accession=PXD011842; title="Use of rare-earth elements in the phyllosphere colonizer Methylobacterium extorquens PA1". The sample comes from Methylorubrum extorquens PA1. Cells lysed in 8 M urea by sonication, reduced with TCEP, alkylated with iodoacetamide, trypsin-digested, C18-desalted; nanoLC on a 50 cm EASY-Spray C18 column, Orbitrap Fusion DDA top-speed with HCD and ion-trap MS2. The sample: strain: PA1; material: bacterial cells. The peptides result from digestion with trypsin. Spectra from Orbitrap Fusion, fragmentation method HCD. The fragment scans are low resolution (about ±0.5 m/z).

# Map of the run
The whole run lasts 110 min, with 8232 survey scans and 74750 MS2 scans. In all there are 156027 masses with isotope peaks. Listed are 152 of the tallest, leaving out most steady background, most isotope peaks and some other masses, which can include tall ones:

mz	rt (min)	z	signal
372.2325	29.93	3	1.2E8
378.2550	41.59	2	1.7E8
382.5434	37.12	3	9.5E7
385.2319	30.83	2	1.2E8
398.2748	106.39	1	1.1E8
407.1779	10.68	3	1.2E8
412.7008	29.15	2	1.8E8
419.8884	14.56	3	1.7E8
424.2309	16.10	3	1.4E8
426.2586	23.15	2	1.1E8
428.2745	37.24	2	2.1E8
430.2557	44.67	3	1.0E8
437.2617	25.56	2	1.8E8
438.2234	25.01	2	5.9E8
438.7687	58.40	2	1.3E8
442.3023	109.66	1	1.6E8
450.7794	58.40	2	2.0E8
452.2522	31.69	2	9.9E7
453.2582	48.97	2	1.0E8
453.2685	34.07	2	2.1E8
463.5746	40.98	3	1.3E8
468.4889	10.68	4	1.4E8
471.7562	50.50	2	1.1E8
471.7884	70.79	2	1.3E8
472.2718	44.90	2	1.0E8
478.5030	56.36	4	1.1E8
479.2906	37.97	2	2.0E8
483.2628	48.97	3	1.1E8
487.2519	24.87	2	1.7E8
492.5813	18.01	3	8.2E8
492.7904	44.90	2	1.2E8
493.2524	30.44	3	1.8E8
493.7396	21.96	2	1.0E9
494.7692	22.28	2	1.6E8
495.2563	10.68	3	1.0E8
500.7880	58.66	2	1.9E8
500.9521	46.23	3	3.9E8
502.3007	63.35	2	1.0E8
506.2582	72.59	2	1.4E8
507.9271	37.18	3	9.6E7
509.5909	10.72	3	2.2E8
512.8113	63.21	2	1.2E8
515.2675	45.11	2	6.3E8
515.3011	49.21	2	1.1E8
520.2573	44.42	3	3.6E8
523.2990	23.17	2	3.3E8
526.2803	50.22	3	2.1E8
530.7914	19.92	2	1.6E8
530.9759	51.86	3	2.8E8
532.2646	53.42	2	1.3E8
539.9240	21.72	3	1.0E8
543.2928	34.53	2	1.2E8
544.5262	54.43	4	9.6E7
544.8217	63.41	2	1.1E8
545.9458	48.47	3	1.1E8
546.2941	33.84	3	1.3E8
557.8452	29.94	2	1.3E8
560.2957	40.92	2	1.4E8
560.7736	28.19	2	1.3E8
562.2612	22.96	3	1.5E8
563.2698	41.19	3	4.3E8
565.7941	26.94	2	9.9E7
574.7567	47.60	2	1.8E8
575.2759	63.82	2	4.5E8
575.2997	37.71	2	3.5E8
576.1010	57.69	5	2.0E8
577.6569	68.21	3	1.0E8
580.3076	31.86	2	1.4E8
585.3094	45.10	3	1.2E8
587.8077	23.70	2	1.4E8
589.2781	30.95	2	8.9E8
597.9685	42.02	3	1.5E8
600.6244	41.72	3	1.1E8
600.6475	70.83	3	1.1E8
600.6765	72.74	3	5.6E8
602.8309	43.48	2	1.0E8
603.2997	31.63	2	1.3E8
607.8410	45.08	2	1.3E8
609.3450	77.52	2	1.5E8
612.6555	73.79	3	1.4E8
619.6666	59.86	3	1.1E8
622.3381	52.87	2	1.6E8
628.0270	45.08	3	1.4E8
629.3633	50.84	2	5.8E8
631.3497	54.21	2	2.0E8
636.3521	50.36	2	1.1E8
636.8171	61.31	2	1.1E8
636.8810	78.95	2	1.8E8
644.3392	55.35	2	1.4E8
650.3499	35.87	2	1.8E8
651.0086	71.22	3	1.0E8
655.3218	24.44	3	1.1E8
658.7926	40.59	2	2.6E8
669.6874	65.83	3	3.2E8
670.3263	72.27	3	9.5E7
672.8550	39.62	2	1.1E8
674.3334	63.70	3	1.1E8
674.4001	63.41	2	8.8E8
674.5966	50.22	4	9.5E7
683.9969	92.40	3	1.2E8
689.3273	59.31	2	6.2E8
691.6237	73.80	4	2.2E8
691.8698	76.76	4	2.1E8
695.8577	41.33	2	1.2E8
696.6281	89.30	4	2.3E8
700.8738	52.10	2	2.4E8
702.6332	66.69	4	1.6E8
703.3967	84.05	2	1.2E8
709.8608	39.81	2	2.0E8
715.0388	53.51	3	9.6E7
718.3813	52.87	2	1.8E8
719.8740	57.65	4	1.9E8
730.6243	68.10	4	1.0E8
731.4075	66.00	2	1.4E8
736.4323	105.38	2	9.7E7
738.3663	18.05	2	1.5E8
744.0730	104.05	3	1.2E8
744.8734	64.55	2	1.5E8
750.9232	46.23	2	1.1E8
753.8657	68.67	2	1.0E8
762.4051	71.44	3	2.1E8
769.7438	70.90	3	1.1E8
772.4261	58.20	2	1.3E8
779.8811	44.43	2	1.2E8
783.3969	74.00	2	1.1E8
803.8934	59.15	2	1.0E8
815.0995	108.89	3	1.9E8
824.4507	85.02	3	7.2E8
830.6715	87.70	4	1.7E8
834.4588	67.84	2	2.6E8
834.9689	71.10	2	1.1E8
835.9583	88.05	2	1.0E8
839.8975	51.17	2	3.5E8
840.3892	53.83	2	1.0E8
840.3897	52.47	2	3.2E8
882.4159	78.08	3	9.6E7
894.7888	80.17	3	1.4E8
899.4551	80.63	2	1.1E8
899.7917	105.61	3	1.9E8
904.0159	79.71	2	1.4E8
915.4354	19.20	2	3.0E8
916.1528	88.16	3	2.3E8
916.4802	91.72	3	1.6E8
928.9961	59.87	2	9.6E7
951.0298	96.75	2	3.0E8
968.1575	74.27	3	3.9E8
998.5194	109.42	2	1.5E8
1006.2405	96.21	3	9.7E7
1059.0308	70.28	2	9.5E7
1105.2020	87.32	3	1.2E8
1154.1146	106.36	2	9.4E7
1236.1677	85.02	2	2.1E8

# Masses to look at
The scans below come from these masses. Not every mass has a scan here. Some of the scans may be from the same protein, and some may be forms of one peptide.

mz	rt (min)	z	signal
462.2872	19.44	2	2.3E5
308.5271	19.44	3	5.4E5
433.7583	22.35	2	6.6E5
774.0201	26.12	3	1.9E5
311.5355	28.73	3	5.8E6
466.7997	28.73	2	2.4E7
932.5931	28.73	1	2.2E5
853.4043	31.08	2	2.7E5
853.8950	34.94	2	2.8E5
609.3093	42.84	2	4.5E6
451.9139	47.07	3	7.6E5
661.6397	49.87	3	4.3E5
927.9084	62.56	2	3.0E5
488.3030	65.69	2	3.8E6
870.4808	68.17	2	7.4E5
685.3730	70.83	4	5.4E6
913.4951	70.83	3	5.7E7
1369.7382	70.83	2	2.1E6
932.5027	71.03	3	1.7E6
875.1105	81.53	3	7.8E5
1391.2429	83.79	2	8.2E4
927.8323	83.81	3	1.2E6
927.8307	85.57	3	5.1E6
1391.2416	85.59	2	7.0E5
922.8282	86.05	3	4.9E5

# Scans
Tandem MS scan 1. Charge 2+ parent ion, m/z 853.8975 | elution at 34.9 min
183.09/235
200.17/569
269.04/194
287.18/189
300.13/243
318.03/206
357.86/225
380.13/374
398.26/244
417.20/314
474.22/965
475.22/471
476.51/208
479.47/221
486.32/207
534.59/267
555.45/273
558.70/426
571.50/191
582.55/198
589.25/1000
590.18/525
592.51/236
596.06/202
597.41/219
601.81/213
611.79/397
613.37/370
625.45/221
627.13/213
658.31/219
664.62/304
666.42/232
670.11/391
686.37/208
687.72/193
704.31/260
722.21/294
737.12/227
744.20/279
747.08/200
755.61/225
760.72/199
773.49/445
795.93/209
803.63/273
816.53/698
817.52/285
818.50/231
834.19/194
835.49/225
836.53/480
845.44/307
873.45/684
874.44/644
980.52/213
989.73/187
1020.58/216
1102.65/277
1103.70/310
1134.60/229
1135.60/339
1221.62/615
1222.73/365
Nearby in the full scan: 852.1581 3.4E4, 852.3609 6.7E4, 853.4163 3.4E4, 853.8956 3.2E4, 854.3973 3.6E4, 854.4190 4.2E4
Candidates, best first:
  AQANTSGGFGGGLN(deam)GGQGR, 0.95
Source protein: DNA 3'-5' helicase (Mchl_0367, B7KZ31, Methylorubrum extorquens)
Peaks accounted for:
183.09/235 b2-17
200.17/569 b2
269.04/194 none
287.18/189 none
300.13/243 none
318.03/206 none
357.86/225 none
380.13/374 none
398.26/244 none
417.20/314 y4
474.22/965 y5
475.22/471 none
476.51/208 none
479.47/221 none
486.32/207 b5
534.59/267 none
555.45/273 none
558.70/426 none
571.50/191 none
582.55/198 none
589.25/1000 y6
590.18/525 none
592.51/236 none
596.06/202 none
597.41/219 none
601.81/213 none
611.79/397 none
613.37/370 b7-17
625.45/221 none
627.13/213 none
658.31/219 none
664.62/304 none
666.42/232 none
670.11/391 none
686.37/208 none
687.72/193 none
704.31/260 none
722.21/294 none
737.12/227 none
744.20/279 none
747.08/200 none
755.61/225 none
760.72/199 none
773.49/445 none
795.93/209 none
803.63/273 none
816.53/698 y9
817.52/285 y9 iso1
818.50/231 none
834.19/194 none
835.49/225 none
836.53/480 none
845.44/307 none
873.45/684 y10
874.44/644 none
980.52/213 none
989.73/187 none
1020.58/216 y11
1102.65/277 none
1103.70/310 none
1134.60/229 y13
1135.60/339 none
1221.62/615 y14
1222.73/365 y14 iso1

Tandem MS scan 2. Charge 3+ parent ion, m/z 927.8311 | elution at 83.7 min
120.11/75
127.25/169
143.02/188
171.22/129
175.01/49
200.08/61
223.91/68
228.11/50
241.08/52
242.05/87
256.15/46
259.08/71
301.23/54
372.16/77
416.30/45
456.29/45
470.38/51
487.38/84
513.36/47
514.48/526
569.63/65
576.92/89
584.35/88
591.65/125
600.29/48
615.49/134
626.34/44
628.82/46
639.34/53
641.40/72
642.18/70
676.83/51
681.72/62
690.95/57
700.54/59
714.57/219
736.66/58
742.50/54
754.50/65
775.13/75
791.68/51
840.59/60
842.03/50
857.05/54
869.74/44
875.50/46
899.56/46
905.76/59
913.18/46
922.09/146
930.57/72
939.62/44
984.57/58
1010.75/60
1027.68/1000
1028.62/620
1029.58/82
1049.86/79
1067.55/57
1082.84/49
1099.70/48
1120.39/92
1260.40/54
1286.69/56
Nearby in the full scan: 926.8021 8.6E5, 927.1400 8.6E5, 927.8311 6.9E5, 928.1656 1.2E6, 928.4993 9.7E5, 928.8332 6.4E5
Candidates, best first:
  GIAQGDVILDVAGTSVSK(carb)PSEVQAQIR, 0.85
Source protein: Probable periplasmic serine endoprotease DegP-like (degP, A0A1P8QMN7, Methylorubrum extorquens)
Peaks accounted for:
120.11/75 none
127.25/169 none
143.02/188 none
171.22/129 b2
175.01/49 none
200.08/61 none
223.91/68 none
228.11/50 none
241.08/52 none
242.05/87 b3
256.15/46 none
259.08/71 none
301.23/54 none
372.16/77 none
416.30/45 y3
456.29/45 none
470.38/51 y4-17
487.38/84 y4
513.36/47 none
514.48/526 y9^2
569.63/65 none
576.92/89 b12^2
584.35/88 none
591.65/125 none
600.29/48 none
615.49/134 y5
626.34/44 none
628.82/46 none
639.34/53 none
641.40/72 b7
642.18/70 none
676.83/51 none
681.72/62 none
690.95/57 none
700.54/59 none
714.57/219 y6
736.66/58 none
742.50/54 none
754.50/65 b8
775.13/75 none
791.68/51 none
840.59/60 none
842.03/50 none
857.05/54 none
869.74/44 none
875.50/46 none
899.56/46 none
905.76/59 none
913.18/46 none
922.09/146 prec-18^3
930.57/72 y8
939.62/44 none
984.57/58 none
1010.75/60 none
1027.68/1000 y9
1028.62/620 y9 iso1
1029.58/82 none
1049.86/79 none
1067.55/57 none
1082.84/49 none
1099.70/48 none
1120.39/92 none
1260.40/54 none
1286.69/56 none

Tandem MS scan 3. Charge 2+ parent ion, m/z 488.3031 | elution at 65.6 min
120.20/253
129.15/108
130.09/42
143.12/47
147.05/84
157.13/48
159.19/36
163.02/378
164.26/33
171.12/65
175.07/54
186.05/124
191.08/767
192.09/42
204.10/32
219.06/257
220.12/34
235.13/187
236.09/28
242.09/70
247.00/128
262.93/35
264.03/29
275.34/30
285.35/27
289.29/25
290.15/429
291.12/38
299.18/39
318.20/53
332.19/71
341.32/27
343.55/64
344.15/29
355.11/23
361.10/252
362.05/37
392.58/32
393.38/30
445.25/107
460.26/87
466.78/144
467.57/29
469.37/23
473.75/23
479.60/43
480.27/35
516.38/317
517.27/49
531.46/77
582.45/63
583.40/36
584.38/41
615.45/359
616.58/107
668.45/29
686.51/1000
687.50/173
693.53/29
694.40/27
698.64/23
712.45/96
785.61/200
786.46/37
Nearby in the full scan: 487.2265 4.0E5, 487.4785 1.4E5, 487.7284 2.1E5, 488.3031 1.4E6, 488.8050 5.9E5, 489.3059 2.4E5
Candidates, best first:
  (carb)-FVAVALGKK, 0.85
Source protein: Probable periplasmic serine endoprotease DegP-like (degP, A0A1P8QMN7, Methylorubrum extorquens)
Peaks accounted for:
120.20/253 imm F
129.15/108 y1-18
130.09/42 none
143.12/47 none
147.05/84 y1
157.13/48 none
159.19/36 none
163.02/378 a1
164.26/33 none
171.12/65 none
175.07/54 none
186.05/124 none
191.08/767 b1
192.09/42 none
204.10/32 none
219.06/257 none
220.12/34 none
235.13/187 none
236.09/28 none
242.09/70 none
247.00/128 none
262.93/35 none
264.03/29 none
275.34/30 y2
285.35/27 none
289.29/25 none
290.15/429 b2
291.12/38 none
299.18/39 none
318.20/53 none
332.19/71 y3
341.32/27 none
343.55/64 none
344.15/29 none
355.11/23 none
361.10/252 b3
362.05/37 b3 iso1
392.58/32 none
393.38/30 none
445.25/107 y4
460.26/87 b4
466.78/144 none
467.57/29 none
469.37/23 none
473.75/23 none
479.60/43 none
480.27/35 none
516.38/317 y5
517.27/49 y5 iso1
531.46/77 none
582.45/63 none
583.40/36 none
584.38/41 none
615.45/359 y6
616.58/107 y6 iso1
668.45/29 y7-18
686.51/1000 y7
687.50/173 y7 iso1
693.53/29 none
694.40/27 none
698.64/23 none
712.45/96 none
785.61/200 y8
786.46/37 y8 iso1

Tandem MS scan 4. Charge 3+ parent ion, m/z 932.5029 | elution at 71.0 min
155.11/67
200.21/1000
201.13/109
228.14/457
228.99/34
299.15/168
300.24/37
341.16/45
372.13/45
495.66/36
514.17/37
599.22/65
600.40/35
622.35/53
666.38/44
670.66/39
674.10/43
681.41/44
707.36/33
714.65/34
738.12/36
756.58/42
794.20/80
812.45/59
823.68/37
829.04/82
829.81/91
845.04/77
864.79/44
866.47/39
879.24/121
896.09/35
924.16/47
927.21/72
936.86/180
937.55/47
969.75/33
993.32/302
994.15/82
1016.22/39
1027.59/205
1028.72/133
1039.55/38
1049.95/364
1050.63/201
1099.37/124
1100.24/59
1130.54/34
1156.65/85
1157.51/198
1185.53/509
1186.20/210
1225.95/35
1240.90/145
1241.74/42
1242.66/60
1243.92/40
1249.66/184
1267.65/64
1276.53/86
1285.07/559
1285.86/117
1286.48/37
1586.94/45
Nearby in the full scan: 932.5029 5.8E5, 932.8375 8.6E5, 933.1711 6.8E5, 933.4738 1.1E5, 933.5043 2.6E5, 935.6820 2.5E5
Candidates, best first:
  (cam)-GIAQGDVILDVAGTSVSKPSEVQAQIR, 0.65
Source protein: Probable periplasmic serine endoprotease DegP-like (degP, A0A1P8QMN7, Methylorubrum extorquens), if the peptide is right
Peaks accounted for:
155.11/67 none
200.21/1000 a2
201.13/109 none
228.14/457 b2
228.99/34 none
299.15/168 b3
300.24/37 none
341.16/45 none
372.13/45 none
495.66/36 none
514.17/37 none
599.22/65 b6
600.40/35 none
622.35/53 none
666.38/44 none
670.66/39 none
674.10/43 none
681.41/44 b7-17
707.36/33 none
714.65/34 none
738.12/36 none
756.58/42 y14-18^2
794.20/80 none
812.45/59 none
823.68/37 none
829.04/82 none
829.81/91 y16^2
845.04/77 none
864.79/44 none
866.47/39 none
879.24/121 y17^2
896.09/35 none
924.16/47 none
927.21/72 none
936.86/180 y18^2
937.55/47 none
969.75/33 none
993.32/302 y19^2
994.15/82 none
1016.22/39 none
1027.59/205 y9
1028.72/133 y9 iso1
1039.55/38 b10
1049.95/364 y20^2
1050.63/201 none
1099.37/124 y21^2
1100.24/59 none
1130.54/34 none
1156.65/85 y22^2
1157.51/198 none
1185.53/509 y23^2
1186.20/210 none
1225.95/35 none
1240.90/145 none
1241.74/42 none
1242.66/60 y11
1243.92/40 none
1249.66/184 y24^2 or b13-17
1267.65/64 none
1276.53/86 y25-17^2
1285.07/559 y25^2
1285.86/117 none
1286.48/37 none
1586.94/45 y15

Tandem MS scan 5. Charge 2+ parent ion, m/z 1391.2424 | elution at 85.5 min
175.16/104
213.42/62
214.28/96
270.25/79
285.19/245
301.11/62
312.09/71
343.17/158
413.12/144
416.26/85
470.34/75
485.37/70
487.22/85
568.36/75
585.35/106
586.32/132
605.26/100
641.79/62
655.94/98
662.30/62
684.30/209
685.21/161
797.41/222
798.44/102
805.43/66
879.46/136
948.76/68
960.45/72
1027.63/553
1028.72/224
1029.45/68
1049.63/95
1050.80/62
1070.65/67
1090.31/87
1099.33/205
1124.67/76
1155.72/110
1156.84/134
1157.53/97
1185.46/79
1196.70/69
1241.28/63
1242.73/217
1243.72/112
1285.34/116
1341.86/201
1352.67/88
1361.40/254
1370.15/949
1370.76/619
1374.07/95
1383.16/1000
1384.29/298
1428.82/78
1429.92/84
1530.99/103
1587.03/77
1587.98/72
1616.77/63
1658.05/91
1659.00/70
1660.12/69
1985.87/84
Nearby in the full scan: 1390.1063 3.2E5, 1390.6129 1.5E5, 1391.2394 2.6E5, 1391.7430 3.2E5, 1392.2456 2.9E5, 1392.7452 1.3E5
The same neutral mass as scan 2, in a different charge state, but 2 min later. A modification may sit on another residue here, which would move the fragments between the two sites. Recurring here: scan 2's y3, y4 and y9.
Candidates, best first:
  (carb)-GIAQGDVILDVAGTSVSKPSEVQAQIR, 0.90
Source protein: Probable periplasmic serine endoprotease DegP-like (degP, A0A1P8QMN7, Methylorubrum extorquens)
Peaks accounted for:
175.16/104 y1
213.42/62 none
214.28/96 b2
270.25/79 y2-18
285.19/245 b3
301.11/62 none
312.09/71 none
343.17/158 none
413.12/144 b4
416.26/85 y3
470.34/75 none
485.37/70 none
487.22/85 y4
568.36/75 b6-17
585.35/106 b6
586.32/132 none
605.26/100 none
641.79/62 none
655.94/98 none
662.30/62 none
684.30/209 b7
685.21/161 none
797.41/222 b8
798.44/102 b8 iso1
805.43/66 none
879.46/136 y17^2
948.76/68 none
960.45/72 none
1027.63/553 y9
1028.72/224 y9 iso1
1029.45/68 none
1049.63/95 y20^2
1050.80/62 none
1070.65/67 none
1090.31/87 y21-18^2
1099.33/205 y21^2
1124.67/76 b11
1155.72/110 y10
1156.84/134 y22^2
1157.53/97 none
1185.46/79 y23^2
1196.70/69 none
1241.28/63 none
1242.73/217 y11
1243.72/112 y11 iso1
1285.34/116 none
1341.86/201 y12
1352.67/88 none
1361.40/254 none
1370.15/949 none
1370.76/619 none
1374.07/95 none
1383.16/1000 prec-17^2
1384.29/298 none
1428.82/78 y13
1429.92/84 y13 iso1
1530.99/103 none
1587.03/77 y15
1587.98/72 y15 iso1
1616.77/63 none
1658.05/91 y16
1659.00/70 y16 iso1
1660.12/69 none
1985.87/84 none

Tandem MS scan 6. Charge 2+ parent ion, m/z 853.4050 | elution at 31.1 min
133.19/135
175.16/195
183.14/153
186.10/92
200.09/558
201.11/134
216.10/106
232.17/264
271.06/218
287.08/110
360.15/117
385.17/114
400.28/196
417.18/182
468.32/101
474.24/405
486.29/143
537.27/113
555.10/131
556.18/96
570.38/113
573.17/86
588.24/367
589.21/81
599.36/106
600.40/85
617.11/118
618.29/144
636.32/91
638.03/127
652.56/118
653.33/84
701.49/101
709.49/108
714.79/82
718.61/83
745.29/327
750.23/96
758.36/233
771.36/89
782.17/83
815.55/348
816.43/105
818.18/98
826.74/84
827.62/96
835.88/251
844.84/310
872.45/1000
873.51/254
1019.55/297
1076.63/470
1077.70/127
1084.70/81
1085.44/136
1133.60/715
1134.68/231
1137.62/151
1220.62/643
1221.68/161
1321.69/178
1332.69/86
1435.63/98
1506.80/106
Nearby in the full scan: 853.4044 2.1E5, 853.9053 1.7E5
Against scan 1, this peptide measures about 0.99 Da lighter. Shared peaks include that scan's b2, b5, y4 and y5.
Candidates, best first:
  AQANTSGGFGGGLNGGQGR, 0.99
Source protein: DNA 3'-5' helicase (Mchl_0367, B7KZ31, Methylorubrum extorquens)
Peaks accounted for:
133.19/135 none
175.16/195 y1
183.14/153 b2-17
186.10/92 none
200.09/558 b2
201.11/134 none
216.10/106 none
232.17/264 y2
271.06/218 b3
287.08/110 none
360.15/117 y3
385.17/114 b4
400.28/196 none
417.18/182 y4
468.32/101 b5-18
474.24/405 y5
486.29/143 b5
537.27/113 none
555.10/131 none
556.18/96 none
570.38/113 y6-18
573.17/86 b6
588.24/367 y6
589.21/81 y6 iso1
599.36/106 none
600.40/85 none
617.11/118 none
618.29/144 none
636.32/91 none
638.03/127 none
652.56/118 none
653.33/84 none
701.49/101 y7
709.49/108 none
714.79/82 none
718.61/83 y16^2
745.29/327 none
750.23/96 none
758.36/233 y8
771.36/89 none
782.17/83 none
815.55/348 y9
816.43/105 none
818.18/98 y18^2
826.74/84 none
827.62/96 none
835.88/251 none
844.84/310 prec-18^2
872.45/1000 y10
873.51/254 y10 iso1
1019.55/297 y11
1076.63/470 y12
1077.70/127 y12 iso1
1084.70/81 none
1085.44/136 none
1133.60/715 y13
1134.68/231 y13 iso1
1137.62/151 none
1220.62/643 y14
1221.68/161 y14 iso1
1321.69/178 y15
1332.69/86 none
1435.63/98 y16
1506.80/106 y17

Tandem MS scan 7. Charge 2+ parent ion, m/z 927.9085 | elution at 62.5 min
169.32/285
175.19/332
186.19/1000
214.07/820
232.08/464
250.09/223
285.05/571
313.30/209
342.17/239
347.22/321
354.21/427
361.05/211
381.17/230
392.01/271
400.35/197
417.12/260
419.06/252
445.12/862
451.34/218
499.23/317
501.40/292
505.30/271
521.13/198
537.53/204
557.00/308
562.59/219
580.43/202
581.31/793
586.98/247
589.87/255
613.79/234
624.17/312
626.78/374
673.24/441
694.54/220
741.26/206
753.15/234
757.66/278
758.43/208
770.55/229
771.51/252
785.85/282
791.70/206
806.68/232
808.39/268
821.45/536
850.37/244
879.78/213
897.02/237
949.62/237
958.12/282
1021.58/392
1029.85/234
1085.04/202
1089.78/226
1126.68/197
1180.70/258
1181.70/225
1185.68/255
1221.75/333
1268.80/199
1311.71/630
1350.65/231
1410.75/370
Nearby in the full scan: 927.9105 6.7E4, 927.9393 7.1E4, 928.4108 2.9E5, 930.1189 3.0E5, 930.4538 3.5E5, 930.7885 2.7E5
Candidates, best first:
  NVAC(cam)VGDDDQSIYGWR, 0.99
Source protein: DNA 3'-5' helicase (Mchl_0367, B7KZ31, Methylorubrum extorquens)
Peaks accounted for:
169.32/285 none
175.19/332 y1
186.19/1000 a2
214.07/820 b2
232.08/464 none
250.09/223 none
285.05/571 b3
313.30/209 none
342.17/239 none
347.22/321 none
354.21/427 none
361.05/211 y2
381.17/230 none
392.01/271 none
400.35/197 y3-18
417.12/260 a4
419.06/252 none
445.12/862 b4
451.34/218 none
499.23/317 none
501.40/292 none
505.30/271 none
521.13/198 none
537.53/204 none
557.00/308 none
562.59/219 none
580.43/202 none
581.31/793 y4
586.98/247 none
589.87/255 none
613.79/234 none
624.17/312 none
626.78/374 none
673.24/441 none
694.54/220 y5
741.26/206 none
753.15/234 none
757.66/278 none
758.43/208 none
770.55/229 none
771.51/252 none
785.85/282 y13^2
791.70/206 none
806.68/232 none
808.39/268 none
821.45/536 y14^2
850.37/244 none
879.78/213 none
897.02/237 none
949.62/237 none
958.12/282 none
1021.58/392 none
1029.85/234 none
1085.04/202 none
1089.78/226 none
1126.68/197 none
1180.70/258 none
1181.70/225 none
1185.68/255 none
1221.75/333 none
1268.80/199 none
1311.71/630 y11
1350.65/231 none
1410.75/370 y12

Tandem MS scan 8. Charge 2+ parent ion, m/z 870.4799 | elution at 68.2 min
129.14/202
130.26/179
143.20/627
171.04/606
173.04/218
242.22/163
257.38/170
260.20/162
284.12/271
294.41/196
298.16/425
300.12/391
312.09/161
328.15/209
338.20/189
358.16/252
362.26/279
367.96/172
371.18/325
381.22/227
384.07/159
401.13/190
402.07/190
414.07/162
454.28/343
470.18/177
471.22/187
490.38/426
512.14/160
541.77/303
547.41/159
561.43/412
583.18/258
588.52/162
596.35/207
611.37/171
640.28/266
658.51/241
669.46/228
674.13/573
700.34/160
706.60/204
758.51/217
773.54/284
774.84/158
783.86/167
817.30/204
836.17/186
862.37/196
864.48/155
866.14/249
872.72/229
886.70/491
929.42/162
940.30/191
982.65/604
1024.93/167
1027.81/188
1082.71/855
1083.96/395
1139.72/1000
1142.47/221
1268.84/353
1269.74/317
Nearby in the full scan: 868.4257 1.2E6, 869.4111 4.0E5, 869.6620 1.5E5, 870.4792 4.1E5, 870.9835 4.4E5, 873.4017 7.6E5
Candidates, best first:
  AVEATEGPVLVLAGAGTGK, 0.99
Source protein: DNA 3'-5' helicase (Mchl_0367, B7KZ31, Methylorubrum extorquens)
Peaks accounted for:
129.14/202 y1-18
130.26/179 none
143.20/627 a2
171.04/606 b2
173.04/218 none
242.22/163 none
257.38/170 none
260.20/162 none
284.12/271 none
294.41/196 none
298.16/425 none
300.12/391 b3
312.09/161 none
328.15/209 none
338.20/189 none
358.16/252 none
362.26/279 y4
367.96/172 none
371.18/325 b4
381.22/227 none
384.07/159 none
401.13/190 none
402.07/190 none
414.07/162 none
454.28/343 b5-18
470.18/177 none
471.22/187 none
490.38/426 y6
512.14/160 none
541.77/303 y12^2
547.41/159 none
561.43/412 y7
583.18/258 b6-18
588.52/162 none
596.35/207 none
611.37/171 none
640.28/266 b7-18
658.51/241 b7
669.46/228 none
674.13/573 none
700.34/160 none
706.60/204 none
758.51/217 none
773.54/284 y9
774.84/158 none
783.86/167 none
817.30/204 none
836.17/186 none
862.37/196 none
864.48/155 none
866.14/249 none
872.72/229 none
886.70/491 y10
929.42/162 none
940.30/191 none
982.65/604 none
1024.93/167 none
1027.81/188 none
1082.71/855 y12
1083.96/395 none
1139.72/1000 y13
1142.47/221 none
1268.84/353 y14
1269.74/317 y14 iso1

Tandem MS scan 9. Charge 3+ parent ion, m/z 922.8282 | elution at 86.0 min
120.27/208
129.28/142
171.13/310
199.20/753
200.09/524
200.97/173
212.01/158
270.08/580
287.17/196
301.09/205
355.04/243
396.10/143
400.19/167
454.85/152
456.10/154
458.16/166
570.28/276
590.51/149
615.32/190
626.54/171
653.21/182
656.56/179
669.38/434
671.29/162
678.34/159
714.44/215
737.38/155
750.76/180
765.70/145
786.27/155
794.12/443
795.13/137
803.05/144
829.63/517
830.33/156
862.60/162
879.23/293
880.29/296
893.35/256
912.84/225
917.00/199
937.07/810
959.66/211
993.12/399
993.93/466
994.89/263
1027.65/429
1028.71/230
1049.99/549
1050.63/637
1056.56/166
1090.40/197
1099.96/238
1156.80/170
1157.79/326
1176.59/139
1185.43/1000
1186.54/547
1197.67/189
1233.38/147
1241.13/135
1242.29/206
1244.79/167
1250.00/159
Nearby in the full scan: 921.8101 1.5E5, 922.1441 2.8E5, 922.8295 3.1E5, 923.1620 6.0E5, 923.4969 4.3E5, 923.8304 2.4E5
Compared with scan 5, this peptide measures about 15.01 Da lighter. Shared peaks include that scan's y9, y17^2, y20^2, y22^2 and y23^2. Moved by the same mass: scan 5's b2 to 199.20, b3 to 270.08, b6 to 570.28, b7 to 669.38.
Candidates, best first:
  (fo)-GIAQGDVILDVAGTSVSKPSEVQAQIR, 0.85
Source protein: Probable periplasmic serine endoprotease DegP-like (degP, A0A1P8QMN7, Methylorubrum extorquens)
Peaks accounted for:
120.27/208 none
129.28/142 none
171.13/310 a2
199.20/753 b2
200.09/524 none
200.97/173 none
212.01/158 none
270.08/580 b3
287.17/196 none
301.09/205 none
355.04/243 none
396.10/143 none
400.19/167 none
454.85/152 none
456.10/154 none
458.16/166 none
570.28/276 b6
590.51/149 none
615.32/190 y5
626.54/171 none
653.21/182 none
656.56/179 none
669.38/434 b7
671.29/162 none
678.34/159 none
714.44/215 y6
737.38/155 none
750.76/180 none
765.70/145 y14^2
786.27/155 none
794.12/443 y15^2
795.13/137 none
803.05/144 none
829.63/517 y16^2
830.33/156 none
862.60/162 none
879.23/293 y17^2
880.29/296 none
893.35/256 none
912.84/225 none
917.00/199 prec-18^3
937.07/810 none
959.66/211 none
993.12/399 y19^2
993.93/466 none
994.89/263 none
1027.65/429 y9
1028.71/230 y9 iso1
1049.99/549 y20^2
1050.63/637 none
1056.56/166 none
1090.40/197 none
1099.96/238 none
1156.80/170 y22^2
1157.79/326 none
1176.59/139 none
1185.43/1000 y23^2
1186.54/547 none
1197.67/189 none
1233.38/147 none
1241.13/135 none
1242.29/206 none
1244.79/167 none
1250.00/159 none

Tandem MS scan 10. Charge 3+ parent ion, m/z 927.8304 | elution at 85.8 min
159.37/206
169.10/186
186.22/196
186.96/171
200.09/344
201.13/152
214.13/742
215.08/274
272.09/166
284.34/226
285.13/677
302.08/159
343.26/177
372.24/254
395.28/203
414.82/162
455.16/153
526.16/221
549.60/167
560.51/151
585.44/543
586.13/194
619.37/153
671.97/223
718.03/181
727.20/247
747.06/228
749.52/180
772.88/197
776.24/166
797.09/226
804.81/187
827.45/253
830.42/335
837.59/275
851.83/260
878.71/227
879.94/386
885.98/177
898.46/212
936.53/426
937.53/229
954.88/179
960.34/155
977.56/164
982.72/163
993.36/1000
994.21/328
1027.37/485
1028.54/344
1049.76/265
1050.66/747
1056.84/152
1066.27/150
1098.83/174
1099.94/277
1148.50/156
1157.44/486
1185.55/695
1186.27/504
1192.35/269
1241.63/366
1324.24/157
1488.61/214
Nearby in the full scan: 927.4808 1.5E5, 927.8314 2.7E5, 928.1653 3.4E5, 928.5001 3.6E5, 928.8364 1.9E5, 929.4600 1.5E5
Candidates, best first:
  (carb)-GIAQGDVILDVAGTSVSKPSEVQAQIR, 0.40
Source protein: Probable periplasmic serine endoprotease DegP-like (degP, A0A1P8QMN7, Methylorubrum extorquens), if the peptide is right
Peaks accounted for:
159.37/206 none
169.10/186 none
186.22/196 a2
186.96/171 none
200.09/344 none
201.13/152 none
214.13/742 b2
215.08/274 none
272.09/166 none
284.34/226 none
285.13/677 b3
302.08/159 none
343.26/177 none
372.24/254 none
395.28/203 b4-18
414.82/162 none
455.16/153 none
526.16/221 none
549.60/167 none
560.51/151 none
585.44/543 b6
586.13/194 none
619.37/153 none
671.97/223 none
718.03/181 none
727.20/247 none
747.06/228 none
749.52/180 none
772.88/197 none
776.24/166 none
797.09/226 none
804.81/187 none
827.45/253 none
830.42/335 none
837.59/275 none
851.83/260 none
878.71/227 none
879.94/386 none
885.98/177 none
898.46/212 none
936.53/426 y18^2
937.53/229 none
954.88/179 none
960.34/155 none
977.56/164 none
982.72/163 none
993.36/1000 y19^2
994.21/328 none
1027.37/485 y9
1028.54/344 y9 iso1
1049.76/265 y20^2
1050.66/747 none
1056.84/152 none
1066.27/150 none
1098.83/174 none
1099.94/277 none
1148.50/156 none
1157.44/486 none
1185.55/695 y23^2
1186.27/504 none
1192.35/269 none
1241.63/366 none
1324.24/157 none
1488.61/214 none

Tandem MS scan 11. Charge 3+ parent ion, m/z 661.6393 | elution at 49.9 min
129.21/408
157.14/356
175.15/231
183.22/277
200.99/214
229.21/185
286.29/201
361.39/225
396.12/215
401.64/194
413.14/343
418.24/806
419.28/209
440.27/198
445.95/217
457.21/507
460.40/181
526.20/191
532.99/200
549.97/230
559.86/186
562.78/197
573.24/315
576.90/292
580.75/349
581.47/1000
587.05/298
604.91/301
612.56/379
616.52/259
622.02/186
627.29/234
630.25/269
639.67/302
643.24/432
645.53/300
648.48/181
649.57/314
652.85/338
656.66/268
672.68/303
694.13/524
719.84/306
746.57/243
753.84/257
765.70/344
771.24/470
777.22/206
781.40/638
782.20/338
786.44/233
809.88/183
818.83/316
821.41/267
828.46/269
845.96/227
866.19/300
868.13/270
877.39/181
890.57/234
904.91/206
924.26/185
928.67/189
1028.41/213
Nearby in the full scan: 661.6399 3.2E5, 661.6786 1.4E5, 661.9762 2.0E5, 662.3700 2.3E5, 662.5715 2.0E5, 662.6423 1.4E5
Against scan 7, this peptide measures about 128.09 Da heavier. Shared peaks include that scan's y1, y2, y4, y5 and y14^2. Shifted by that mass: that scan's b3 to 413.14 (b4 here), b4 to 573.24 (b5 here).
Candidates, best first:
  KNVAC(cam)VGDDDQSIYGWR, 0.99
Source protein: DNA 3'-5' helicase (Mchl_0367, B7KZ31, Methylorubrum extorquens)
Peaks accounted for:
129.21/408 none
157.14/356 y1-18
175.15/231 y1
183.22/277 none
200.99/214 none
229.21/185 none
286.29/201 none
361.39/225 y2
396.12/215 none
401.64/194 none
413.14/343 b4
418.24/806 y3
419.28/209 y3 iso1
440.27/198 none
445.95/217 none
457.21/507 none
460.40/181 none
526.20/191 none
532.99/200 none
549.97/230 none
559.86/186 none
562.78/197 none
573.24/315 b5
576.90/292 none
580.75/349 none
581.47/1000 y4
587.05/298 none
604.91/301 none
612.56/379 none
616.52/259 none
622.02/186 none
627.29/234 none
630.25/269 none
639.67/302 none
643.24/432 none
645.53/300 b12^2
648.48/181 none
649.57/314 none
652.85/338 none
656.66/268 y11^2
672.68/303 none
694.13/524 y5
719.84/306 none
746.57/243 none
753.84/257 none
765.70/344 none
771.24/470 none
777.22/206 none
781.40/638 y6
782.20/338 y6 iso1
786.44/233 none
809.88/183 none
818.83/316 none
821.41/267 y14^2
828.46/269 none
845.96/227 none
866.19/300 none
868.13/270 none
877.39/181 none
890.57/234 none
904.91/206 b16^2
924.26/185 none
928.67/189 none
1028.41/213 none

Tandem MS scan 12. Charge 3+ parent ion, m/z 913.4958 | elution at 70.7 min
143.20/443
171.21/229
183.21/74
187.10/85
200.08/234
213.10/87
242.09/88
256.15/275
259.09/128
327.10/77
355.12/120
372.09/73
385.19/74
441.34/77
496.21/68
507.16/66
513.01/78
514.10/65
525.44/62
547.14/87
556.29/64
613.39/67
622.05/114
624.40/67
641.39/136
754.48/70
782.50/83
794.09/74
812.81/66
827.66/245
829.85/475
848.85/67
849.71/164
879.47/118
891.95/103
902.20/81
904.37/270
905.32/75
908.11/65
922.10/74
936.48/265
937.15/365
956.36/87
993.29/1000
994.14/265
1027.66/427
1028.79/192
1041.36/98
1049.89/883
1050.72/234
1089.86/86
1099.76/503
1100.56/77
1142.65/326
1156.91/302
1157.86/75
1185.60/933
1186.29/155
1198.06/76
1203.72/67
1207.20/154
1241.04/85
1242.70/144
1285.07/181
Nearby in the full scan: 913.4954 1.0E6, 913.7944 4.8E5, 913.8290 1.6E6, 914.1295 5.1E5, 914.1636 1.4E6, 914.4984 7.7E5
Relative to scan 9, the neutral mass is about 28.00 Da lighter. The peaks in common include scan 9's y9, y15^2, y16^2, y17^2, y19^2, y20^2, y22^2 and y23^2. Shifted by that mass: that scan's b2 to 171.21, b3 to 242.09, b7 to 641.39.
Candidates, best first:
  GIAQGDVILDVAGTSVSKPSEVQAQIR, 0.99
Source protein: Probable periplasmic serine endoprotease DegP-like (degP, A0A1P8QMN7, Methylorubrum extorquens)
Peaks accounted for:
143.20/443 a2
171.21/229 b2
183.21/74 none
187.10/85 none
200.08/234 none
213.10/87 none
242.09/88 b3
256.15/275 none
259.09/128 none
327.10/77 none
355.12/120 none
372.09/73 none
385.19/74 none
441.34/77 none
496.21/68 none
507.16/66 none
513.01/78 none
514.10/65 none
525.44/62 b6-17
547.14/87 none
556.29/64 none
613.39/67 none
622.05/114 y11^2
624.40/67 b7-17
641.39/136 b7
754.48/70 b8
782.50/83 none
794.09/74 y15^2
812.81/66 none
827.66/245 none
829.85/475 y16^2
848.85/67 none
849.71/164 none
879.47/118 y17^2
891.95/103 none
902.20/81 none
904.37/270 none
905.32/75 none
908.11/65 none
922.10/74 none
936.48/265 y18^2
937.15/365 none
956.36/87 none
993.29/1000 y19^2
994.14/265 none
1027.66/427 y9
1028.79/192 y9 iso1
1041.36/98 none
1049.89/883 y20^2
1050.72/234 none
1089.86/86 none
1099.76/503 none
1100.56/77 none
1142.65/326 none
1156.91/302 y22^2
1157.86/75 none
1185.60/933 y23^2
1186.29/155 none
1198.06/76 none
1203.72/67 none
1207.20/154 none
1241.04/85 none
1242.70/144 y11
1285.07/181 y25^2

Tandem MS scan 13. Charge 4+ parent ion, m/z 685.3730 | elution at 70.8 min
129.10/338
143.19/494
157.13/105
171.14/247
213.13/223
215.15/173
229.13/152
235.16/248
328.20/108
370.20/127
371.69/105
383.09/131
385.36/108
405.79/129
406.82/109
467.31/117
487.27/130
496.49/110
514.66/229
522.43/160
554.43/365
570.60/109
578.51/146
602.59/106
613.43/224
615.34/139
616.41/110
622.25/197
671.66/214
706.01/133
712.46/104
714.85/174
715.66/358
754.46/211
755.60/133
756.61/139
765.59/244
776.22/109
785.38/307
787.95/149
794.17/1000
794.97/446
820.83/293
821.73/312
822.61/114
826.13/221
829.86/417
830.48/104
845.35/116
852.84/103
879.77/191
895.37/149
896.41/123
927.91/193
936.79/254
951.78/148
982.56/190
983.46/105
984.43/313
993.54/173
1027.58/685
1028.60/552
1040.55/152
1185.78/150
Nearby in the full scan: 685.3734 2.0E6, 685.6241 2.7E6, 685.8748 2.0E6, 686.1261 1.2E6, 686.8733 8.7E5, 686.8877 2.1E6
Same neutral mass as scan 12, in a different charge state and at about the same time. The peaks in common include that scan's b2, b8, y9, y15^2, y16^2 and y18^2.
Candidates, best first:
  GIAQGDVILDVAGTSVSKPSEVQAQIR, 0.99
Source protein: Probable periplasmic serine endoprotease DegP-like (degP, A0A1P8QMN7, Methylorubrum extorquens)
Peaks accounted for:
129.10/338 none
143.19/494 a2
157.13/105 y1-18
171.14/247 b2
213.13/223 none
215.15/173 none
229.13/152 none
235.16/248 none
328.20/108 none
370.20/127 b4
371.69/105 none
383.09/131 none
385.36/108 none
405.79/129 none
406.82/109 none
467.31/117 none
487.27/130 y4
496.49/110 none
514.66/229 none
522.43/160 none
554.43/365 none
570.60/109 none
578.51/146 y10^2
602.59/106 none
613.43/224 none
615.34/139 y5
616.41/110 none
622.25/197 none
671.66/214 y12^2
706.01/133 none
712.46/104 none
714.85/174 y13^2
715.66/358 none
754.46/211 b8
755.60/133 b8 iso1
756.61/139 none
765.59/244 y14^2
776.22/109 none
785.38/307 none
787.95/149 none
794.17/1000 y15^2
794.97/446 none
820.83/293 none
821.73/312 none
822.61/114 none
826.13/221 none
829.86/417 y16^2
830.48/104 none
845.35/116 none
852.84/103 none
879.77/191 none
895.37/149 none
896.41/123 none
927.91/193 none
936.79/254 y18^2
951.78/148 none
982.56/190 b10
983.46/105 b10 iso1
984.43/313 none
993.54/173 none
1027.58/685 y9
1028.60/552 y9 iso1
1040.55/152 none
1185.78/150 none

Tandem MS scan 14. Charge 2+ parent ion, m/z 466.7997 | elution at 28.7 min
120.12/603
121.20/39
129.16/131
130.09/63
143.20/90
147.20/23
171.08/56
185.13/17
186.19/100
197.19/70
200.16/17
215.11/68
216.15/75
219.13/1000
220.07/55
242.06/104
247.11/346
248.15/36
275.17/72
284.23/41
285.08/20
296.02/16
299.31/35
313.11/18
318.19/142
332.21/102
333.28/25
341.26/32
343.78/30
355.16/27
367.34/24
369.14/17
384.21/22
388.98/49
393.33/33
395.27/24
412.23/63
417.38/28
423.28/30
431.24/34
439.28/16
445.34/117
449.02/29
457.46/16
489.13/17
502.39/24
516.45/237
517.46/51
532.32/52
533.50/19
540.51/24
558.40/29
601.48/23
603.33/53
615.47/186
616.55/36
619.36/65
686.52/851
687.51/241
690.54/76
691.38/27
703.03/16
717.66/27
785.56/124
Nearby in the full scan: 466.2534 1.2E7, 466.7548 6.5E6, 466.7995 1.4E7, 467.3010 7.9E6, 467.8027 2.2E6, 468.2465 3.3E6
Against scan 3, this peptide measures about 43.01 Da lighter. Recurring here: that scan's y1, y2, y3, y4, y5, y6, y7 and y8. Moved by the same mass: scan 3's b2 to 247.11, b3 to 318.19, b4 to 417.38.
Candidates, best first:
  FVAVALGKK, 0.99
Source protein: Probable periplasmic serine endoprotease DegP-like (degP, A0A1P8QMN7, Methylorubrum extorquens)
Peaks accounted for:
120.12/603 none
121.20/39 none
129.16/131 y1-18
130.09/63 none
143.20/90 none
147.20/23 y1
171.08/56 none
185.13/17 none
186.19/100 none
197.19/70 none
200.16/17 none
215.11/68 none
216.15/75 none
219.13/1000 a2
220.07/55 none
242.06/104 none
247.11/346 b2
248.15/36 none
275.17/72 y2
284.23/41 none
285.08/20 none
296.02/16 none
299.31/35 none
313.11/18 none
318.19/142 b3
332.21/102 y3
333.28/25 none
341.26/32 none
343.78/30 y7^2
355.16/27 none
367.34/24 none
369.14/17 none
384.21/22 none
388.98/49 none
393.33/33 y8^2
395.27/24 none
412.23/63 none
417.38/28 b4
423.28/30 none
431.24/34 none
439.28/16 none
445.34/117 y4
449.02/29 none
457.46/16 none
489.13/17 none
502.39/24 none
516.45/237 y5
517.46/51 y5 iso1
532.32/52 none
533.50/19 none
540.51/24 none
558.40/29 none
601.48/23 b6
603.33/53 none
615.47/186 y6
616.55/36 y6 iso1
619.36/65 none
686.52/851 y7
687.51/241 y7 iso1
690.54/76 none
691.38/27 none
703.03/16 none
717.66/27 none
785.56/124 y8

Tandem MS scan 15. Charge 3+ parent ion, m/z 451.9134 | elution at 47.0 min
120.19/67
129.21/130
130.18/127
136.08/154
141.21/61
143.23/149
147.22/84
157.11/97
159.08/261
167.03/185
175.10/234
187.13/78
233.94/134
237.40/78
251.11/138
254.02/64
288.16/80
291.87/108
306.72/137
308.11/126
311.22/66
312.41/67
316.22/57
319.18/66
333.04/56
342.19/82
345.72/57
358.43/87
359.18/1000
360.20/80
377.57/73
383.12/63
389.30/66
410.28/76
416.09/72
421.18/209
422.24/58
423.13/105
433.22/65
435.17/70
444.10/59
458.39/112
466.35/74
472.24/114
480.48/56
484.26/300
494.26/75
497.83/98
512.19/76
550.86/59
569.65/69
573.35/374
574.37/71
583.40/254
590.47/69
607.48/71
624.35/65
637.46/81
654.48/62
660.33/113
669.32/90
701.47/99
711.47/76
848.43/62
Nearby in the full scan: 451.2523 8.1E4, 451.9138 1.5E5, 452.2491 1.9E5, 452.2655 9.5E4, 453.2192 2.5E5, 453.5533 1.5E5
Candidates, best first:
  IHGLWSSTIPSR, 0.99
Source protein: DNA 3'-5' helicase (Mchl_0367, B7KZ31, Methylorubrum extorquens)
Peaks accounted for:
120.19/67 none
129.21/130 none
130.18/127 none
136.08/154 none
141.21/61 none
143.23/149 none
147.22/84 none
157.11/97 y1-18
159.08/261 imm W
167.03/185 none
175.10/234 y1
187.13/78 none
233.94/134 none
237.40/78 none
251.11/138 b2
254.02/64 none
288.16/80 none
291.87/108 none
306.72/137 none
308.11/126 b3
311.22/66 none
312.41/67 none
316.22/57 none
319.18/66 none
333.04/56 none
342.19/82 y3-17
345.72/57 none
358.43/87 none
359.18/1000 y3
360.20/80 y3 iso1
377.57/73 none
383.12/63 none
389.30/66 none
410.28/76 none
416.09/72 none
421.18/209 b4
422.24/58 b4 iso1
423.13/105 none
433.22/65 none
435.17/70 none
444.10/59 none
458.39/112 y8-18^2
466.35/74 none
472.24/114 y4
480.48/56 none
484.26/300 none
494.26/75 none
497.83/98 none
512.19/76 none
550.86/59 none
569.65/69 none
573.35/374 y5
574.37/71 y5 iso1
583.40/254 none
590.47/69 b11^2
607.48/71 none
624.35/65 none
637.46/81 none
654.48/62 none
660.33/113 y6
669.32/90 none
701.47/99 none
711.47/76 none
848.43/62 none

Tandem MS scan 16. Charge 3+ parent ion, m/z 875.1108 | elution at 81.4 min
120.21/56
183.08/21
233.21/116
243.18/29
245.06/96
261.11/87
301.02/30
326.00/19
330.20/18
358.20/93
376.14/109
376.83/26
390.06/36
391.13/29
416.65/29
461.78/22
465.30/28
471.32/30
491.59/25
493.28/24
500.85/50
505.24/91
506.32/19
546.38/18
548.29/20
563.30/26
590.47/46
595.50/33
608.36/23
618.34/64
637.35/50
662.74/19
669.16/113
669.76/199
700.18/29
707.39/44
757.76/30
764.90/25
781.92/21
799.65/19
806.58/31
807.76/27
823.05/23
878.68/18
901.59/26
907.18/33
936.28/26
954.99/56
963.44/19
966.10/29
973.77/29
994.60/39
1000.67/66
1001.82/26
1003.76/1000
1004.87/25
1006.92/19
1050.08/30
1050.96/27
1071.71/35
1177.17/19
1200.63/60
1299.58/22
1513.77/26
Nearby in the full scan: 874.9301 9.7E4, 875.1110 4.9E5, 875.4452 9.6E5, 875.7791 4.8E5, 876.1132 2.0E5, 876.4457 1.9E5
Candidates, best first:
  FIDELPPQAVDVVEAPAHFSAGASR, 0.99
Source protein: DNA 3'-5' helicase (Mchl_0367, B7KZ31, Methylorubrum extorquens)
Peaks accounted for:
120.21/56 none
183.08/21 none
233.21/116 a2
243.18/29 b2-18
245.06/96 y2-17
261.11/87 b2
301.02/30 none
326.00/19 none
330.20/18 none
358.20/93 b3-18 or b6^2
376.14/109 b3
376.83/26 none
390.06/36 y4
391.13/29 none
416.65/29 none
461.78/22 none
465.30/28 none
471.32/30 none
491.59/25 none
493.28/24 none
500.85/50 y10^2
505.24/91 b4
506.32/19 b4 iso1
546.38/18 none
548.29/20 y6
563.30/26 none
590.47/46 none
595.50/33 none
608.36/23 none
618.34/64 b5
637.35/50 none
662.74/19 none
669.16/113 none
669.76/199 y20^3
700.18/29 y14^2
707.39/44 none
757.76/30 none
764.90/25 none
781.92/21 none
799.65/19 none
806.58/31 none
807.76/27 none
823.05/23 none
878.68/18 none
901.59/26 none
907.18/33 none
936.28/26 none
954.99/56 y19^2
963.44/19 none
966.10/29 none
973.77/29 none
994.60/39 none
1000.67/66 y10
1001.82/26 y10 iso1
1003.76/1000 y20^2
1004.87/25 none
1006.92/19 none
1050.08/30 none
1050.96/27 none
1071.71/35 y11
1177.17/19 none
1200.63/60 y12
1299.58/22 y13
1513.77/26 y15

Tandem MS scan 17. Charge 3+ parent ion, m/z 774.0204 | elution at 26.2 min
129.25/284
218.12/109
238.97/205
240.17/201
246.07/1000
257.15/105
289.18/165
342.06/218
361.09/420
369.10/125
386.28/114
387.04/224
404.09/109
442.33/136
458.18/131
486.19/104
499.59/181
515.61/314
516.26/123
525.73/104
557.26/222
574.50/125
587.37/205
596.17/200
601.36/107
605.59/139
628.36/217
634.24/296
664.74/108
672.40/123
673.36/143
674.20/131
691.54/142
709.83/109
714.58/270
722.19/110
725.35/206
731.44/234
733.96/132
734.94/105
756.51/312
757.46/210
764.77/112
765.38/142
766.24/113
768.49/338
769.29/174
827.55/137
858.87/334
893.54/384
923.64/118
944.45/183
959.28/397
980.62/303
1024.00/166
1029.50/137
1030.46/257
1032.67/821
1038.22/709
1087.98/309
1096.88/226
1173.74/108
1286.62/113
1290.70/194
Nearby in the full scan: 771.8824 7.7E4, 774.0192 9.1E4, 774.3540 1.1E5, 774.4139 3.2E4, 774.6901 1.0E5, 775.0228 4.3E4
Candidates, best first: unidentified

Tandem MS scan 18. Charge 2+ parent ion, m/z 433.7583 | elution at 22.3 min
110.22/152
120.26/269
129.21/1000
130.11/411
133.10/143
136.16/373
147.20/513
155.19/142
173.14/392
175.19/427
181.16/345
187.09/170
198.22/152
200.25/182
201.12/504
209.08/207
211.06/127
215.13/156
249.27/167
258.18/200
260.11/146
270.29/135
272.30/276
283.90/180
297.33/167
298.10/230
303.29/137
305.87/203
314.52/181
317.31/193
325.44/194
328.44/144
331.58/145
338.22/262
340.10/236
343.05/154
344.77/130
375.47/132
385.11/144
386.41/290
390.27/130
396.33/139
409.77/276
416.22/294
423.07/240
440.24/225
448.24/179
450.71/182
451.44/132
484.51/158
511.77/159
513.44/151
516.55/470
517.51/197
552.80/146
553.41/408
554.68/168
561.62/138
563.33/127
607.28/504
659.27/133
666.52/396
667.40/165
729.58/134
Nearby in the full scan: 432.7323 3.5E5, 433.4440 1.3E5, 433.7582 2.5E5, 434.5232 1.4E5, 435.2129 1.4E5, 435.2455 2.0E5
Candidates, best first:
  HAELVGLK, 0.99
Source protein: a variant or close relative of DNA 3'-5' helicase (Mchl_0367, B7KZ31, Methylorubrum extorquens)
Peaks accounted for:
110.22/152 none
120.26/269 none
129.21/1000 y1-18
130.11/411 none
133.10/143 none
136.16/373 none
147.20/513 y1
155.19/142 none
173.14/392 none
175.19/427 none
181.16/345 a2
187.09/170 none
198.22/152 none
200.25/182 none
201.12/504 none
209.08/207 b2
211.06/127 none
215.13/156 none
249.27/167 none
258.18/200 none
260.11/146 y2
270.29/135 none
272.30/276 none
283.90/180 none
297.33/167 none
298.10/230 none
303.29/137 none
305.87/203 none
314.52/181 none
317.31/193 y3
325.44/194 none
328.44/144 none
331.58/145 none
338.22/262 b3
340.10/236 none
343.05/154 none
344.77/130 none
375.47/132 none
385.11/144 none
386.41/290 none
390.27/130 none
396.33/139 none
409.77/276 none
416.22/294 y4
423.07/240 none
440.24/225 none
448.24/179 none
450.71/182 none
451.44/132 none
484.51/158 none
511.77/159 none
513.44/151 none
516.55/470 none
517.51/197 none
552.80/146 none
553.41/408 none
554.68/168 none
561.62/138 none
563.33/127 none
607.28/504 b6
659.27/133 none
666.52/396 none
667.40/165 none
729.58/134 y7

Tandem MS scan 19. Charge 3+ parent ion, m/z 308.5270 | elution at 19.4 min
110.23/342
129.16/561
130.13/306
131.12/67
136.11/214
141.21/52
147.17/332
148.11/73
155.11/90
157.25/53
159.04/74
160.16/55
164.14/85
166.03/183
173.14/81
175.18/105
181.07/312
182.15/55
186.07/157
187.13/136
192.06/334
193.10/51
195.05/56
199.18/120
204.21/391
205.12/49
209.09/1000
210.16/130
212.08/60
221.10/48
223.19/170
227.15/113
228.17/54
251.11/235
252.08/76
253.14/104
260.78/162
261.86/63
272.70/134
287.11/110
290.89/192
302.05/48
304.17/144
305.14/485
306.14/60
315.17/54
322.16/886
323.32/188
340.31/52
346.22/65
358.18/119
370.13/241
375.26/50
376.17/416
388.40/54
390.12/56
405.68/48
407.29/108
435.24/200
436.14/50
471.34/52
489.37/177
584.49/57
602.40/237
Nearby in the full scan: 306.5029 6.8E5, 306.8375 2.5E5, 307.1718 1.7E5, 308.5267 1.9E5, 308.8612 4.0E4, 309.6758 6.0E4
Candidates, best first:
  IAHLIATGK, 0.99
Source protein: DNA 3'-5' helicase (Mchl_0367, B7KZ31, Methylorubrum extorquens)
Peaks accounted for:
110.23/342 imm H
129.16/561 y1-18
130.13/306 none
131.12/67 none
136.11/214 none
141.21/52 none
147.17/332 y1
148.11/73 none
155.11/90 none
157.25/53 none
159.04/74 none
160.16/55 none
164.14/85 none
166.03/183 none
173.14/81 none
175.18/105 none
181.07/312 none
182.15/55 none
186.07/157 none
187.13/136 none
192.06/334 none
193.10/51 none
195.05/56 none
199.18/120 none
204.21/391 y2
205.12/49 none
209.09/1000 b4-18^2
210.16/130 none
212.08/60 none
221.10/48 none
223.19/170 none
227.15/113 none
228.17/54 none
251.11/235 none
252.08/76 none
253.14/104 none
260.78/162 none
261.86/63 none
272.70/134 none
287.11/110 none
290.89/192 none
302.05/48 none
304.17/144 b3-18
305.14/485 y3
306.14/60 none
315.17/54 none
322.16/886 b3
323.32/188 none
340.31/52 none
346.22/65 none
358.18/119 y4-18
370.13/241 y7^2
375.26/50 none
376.17/416 y4
388.40/54 none
390.12/56 none
405.68/48 none
407.29/108 none
435.24/200 b4
436.14/50 b4 iso1
471.34/52 y5-18
489.37/177 y5
584.49/57 none
602.40/237 y6

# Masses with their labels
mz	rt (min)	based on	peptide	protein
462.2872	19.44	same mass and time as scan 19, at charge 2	IAHLIATGK	DNA 3'-5' helicase (B7KZ31)
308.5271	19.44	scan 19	IAHLIATGK	DNA 3'-5' helicase (B7KZ31)
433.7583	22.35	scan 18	HAELVGLK	a variant or close relative of DNA 3'-5' helicase (B7KZ31)
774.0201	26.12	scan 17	not assigned	-
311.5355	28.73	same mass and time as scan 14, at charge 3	FVAVALGKK	degP
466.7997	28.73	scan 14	FVAVALGKK	degP
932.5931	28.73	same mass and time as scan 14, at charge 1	FVAVALGKK	degP
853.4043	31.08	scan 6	AQANTSGGFGGGLNGGQGR	DNA 3'-5' helicase (B7KZ31)
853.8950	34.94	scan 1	AQANTSGGFGGGLN(deam)GGQGR	DNA 3'-5' helicase (B7KZ31)
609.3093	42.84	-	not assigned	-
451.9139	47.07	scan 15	IHGLWSSTIPSR	DNA 3'-5' helicase (B7KZ31)
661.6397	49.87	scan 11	KNVAC(cam)VGDDDQSIYGWR	DNA 3'-5' helicase (B7KZ31)
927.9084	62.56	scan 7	NVAC(cam)VGDDDQSIYGWR	DNA 3'-5' helicase (B7KZ31)
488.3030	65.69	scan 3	(carb)-FVAVALGKK	degP
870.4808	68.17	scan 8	AVEATEGPVLVLAGAGTGK	DNA 3'-5' helicase (B7KZ31)
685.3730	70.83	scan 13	GIAQGDVILDVAGTSVSKPSEVQAQIR	degP
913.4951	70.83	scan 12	GIAQGDVILDVAGTSVSKPSEVQAQIR	degP
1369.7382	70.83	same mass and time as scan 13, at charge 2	GIAQGDVILDVAGTSVSKPSEVQAQIR	degP
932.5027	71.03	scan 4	(cam)-GIAQGDVILDVAGTSVSKPSEVQAQIR (uncertain)	degP, if the peptide is right
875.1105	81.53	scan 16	FIDELPPQAVDVVEAPAHFSAGASR	DNA 3'-5' helicase (B7KZ31)
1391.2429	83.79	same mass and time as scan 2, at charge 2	GIAQGDVILDVAGTSVSK(carb)PSEVQAQIR	degP
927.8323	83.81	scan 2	GIAQGDVILDVAGTSVSK(carb)PSEVQAQIR	degP
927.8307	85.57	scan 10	(carb)-GIAQGDVILDVAGTSVSKPSEVQAQIR (only a guess)	degP, if the peptide is right
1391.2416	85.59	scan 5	(carb)-GIAQGDVILDVAGTSVSKPSEVQAQIR	degP
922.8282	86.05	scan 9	(fo)-GIAQGDVILDVAGTSVSKPSEVQAQIR	degP

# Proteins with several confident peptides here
- Scans 1, 6, 7, 8, 11, 15, 16, 18 and 19: 8 peptides of DNA 3'-5' helicase (Mchl_0367, B7KZ31, Methylorubrum extorquens) or of its close relatives.
- Scans 2, 3, 5, 9, 12, 13 and 14: 2 peptides of Probable periplasmic serine endoprotease DegP-like (degP, A0A1P8QMN7, Methylorubrum extorquens). These scans cover residues 444-470 and 493-501 of its 503 residues. Scans 4 and 10 may belong here too.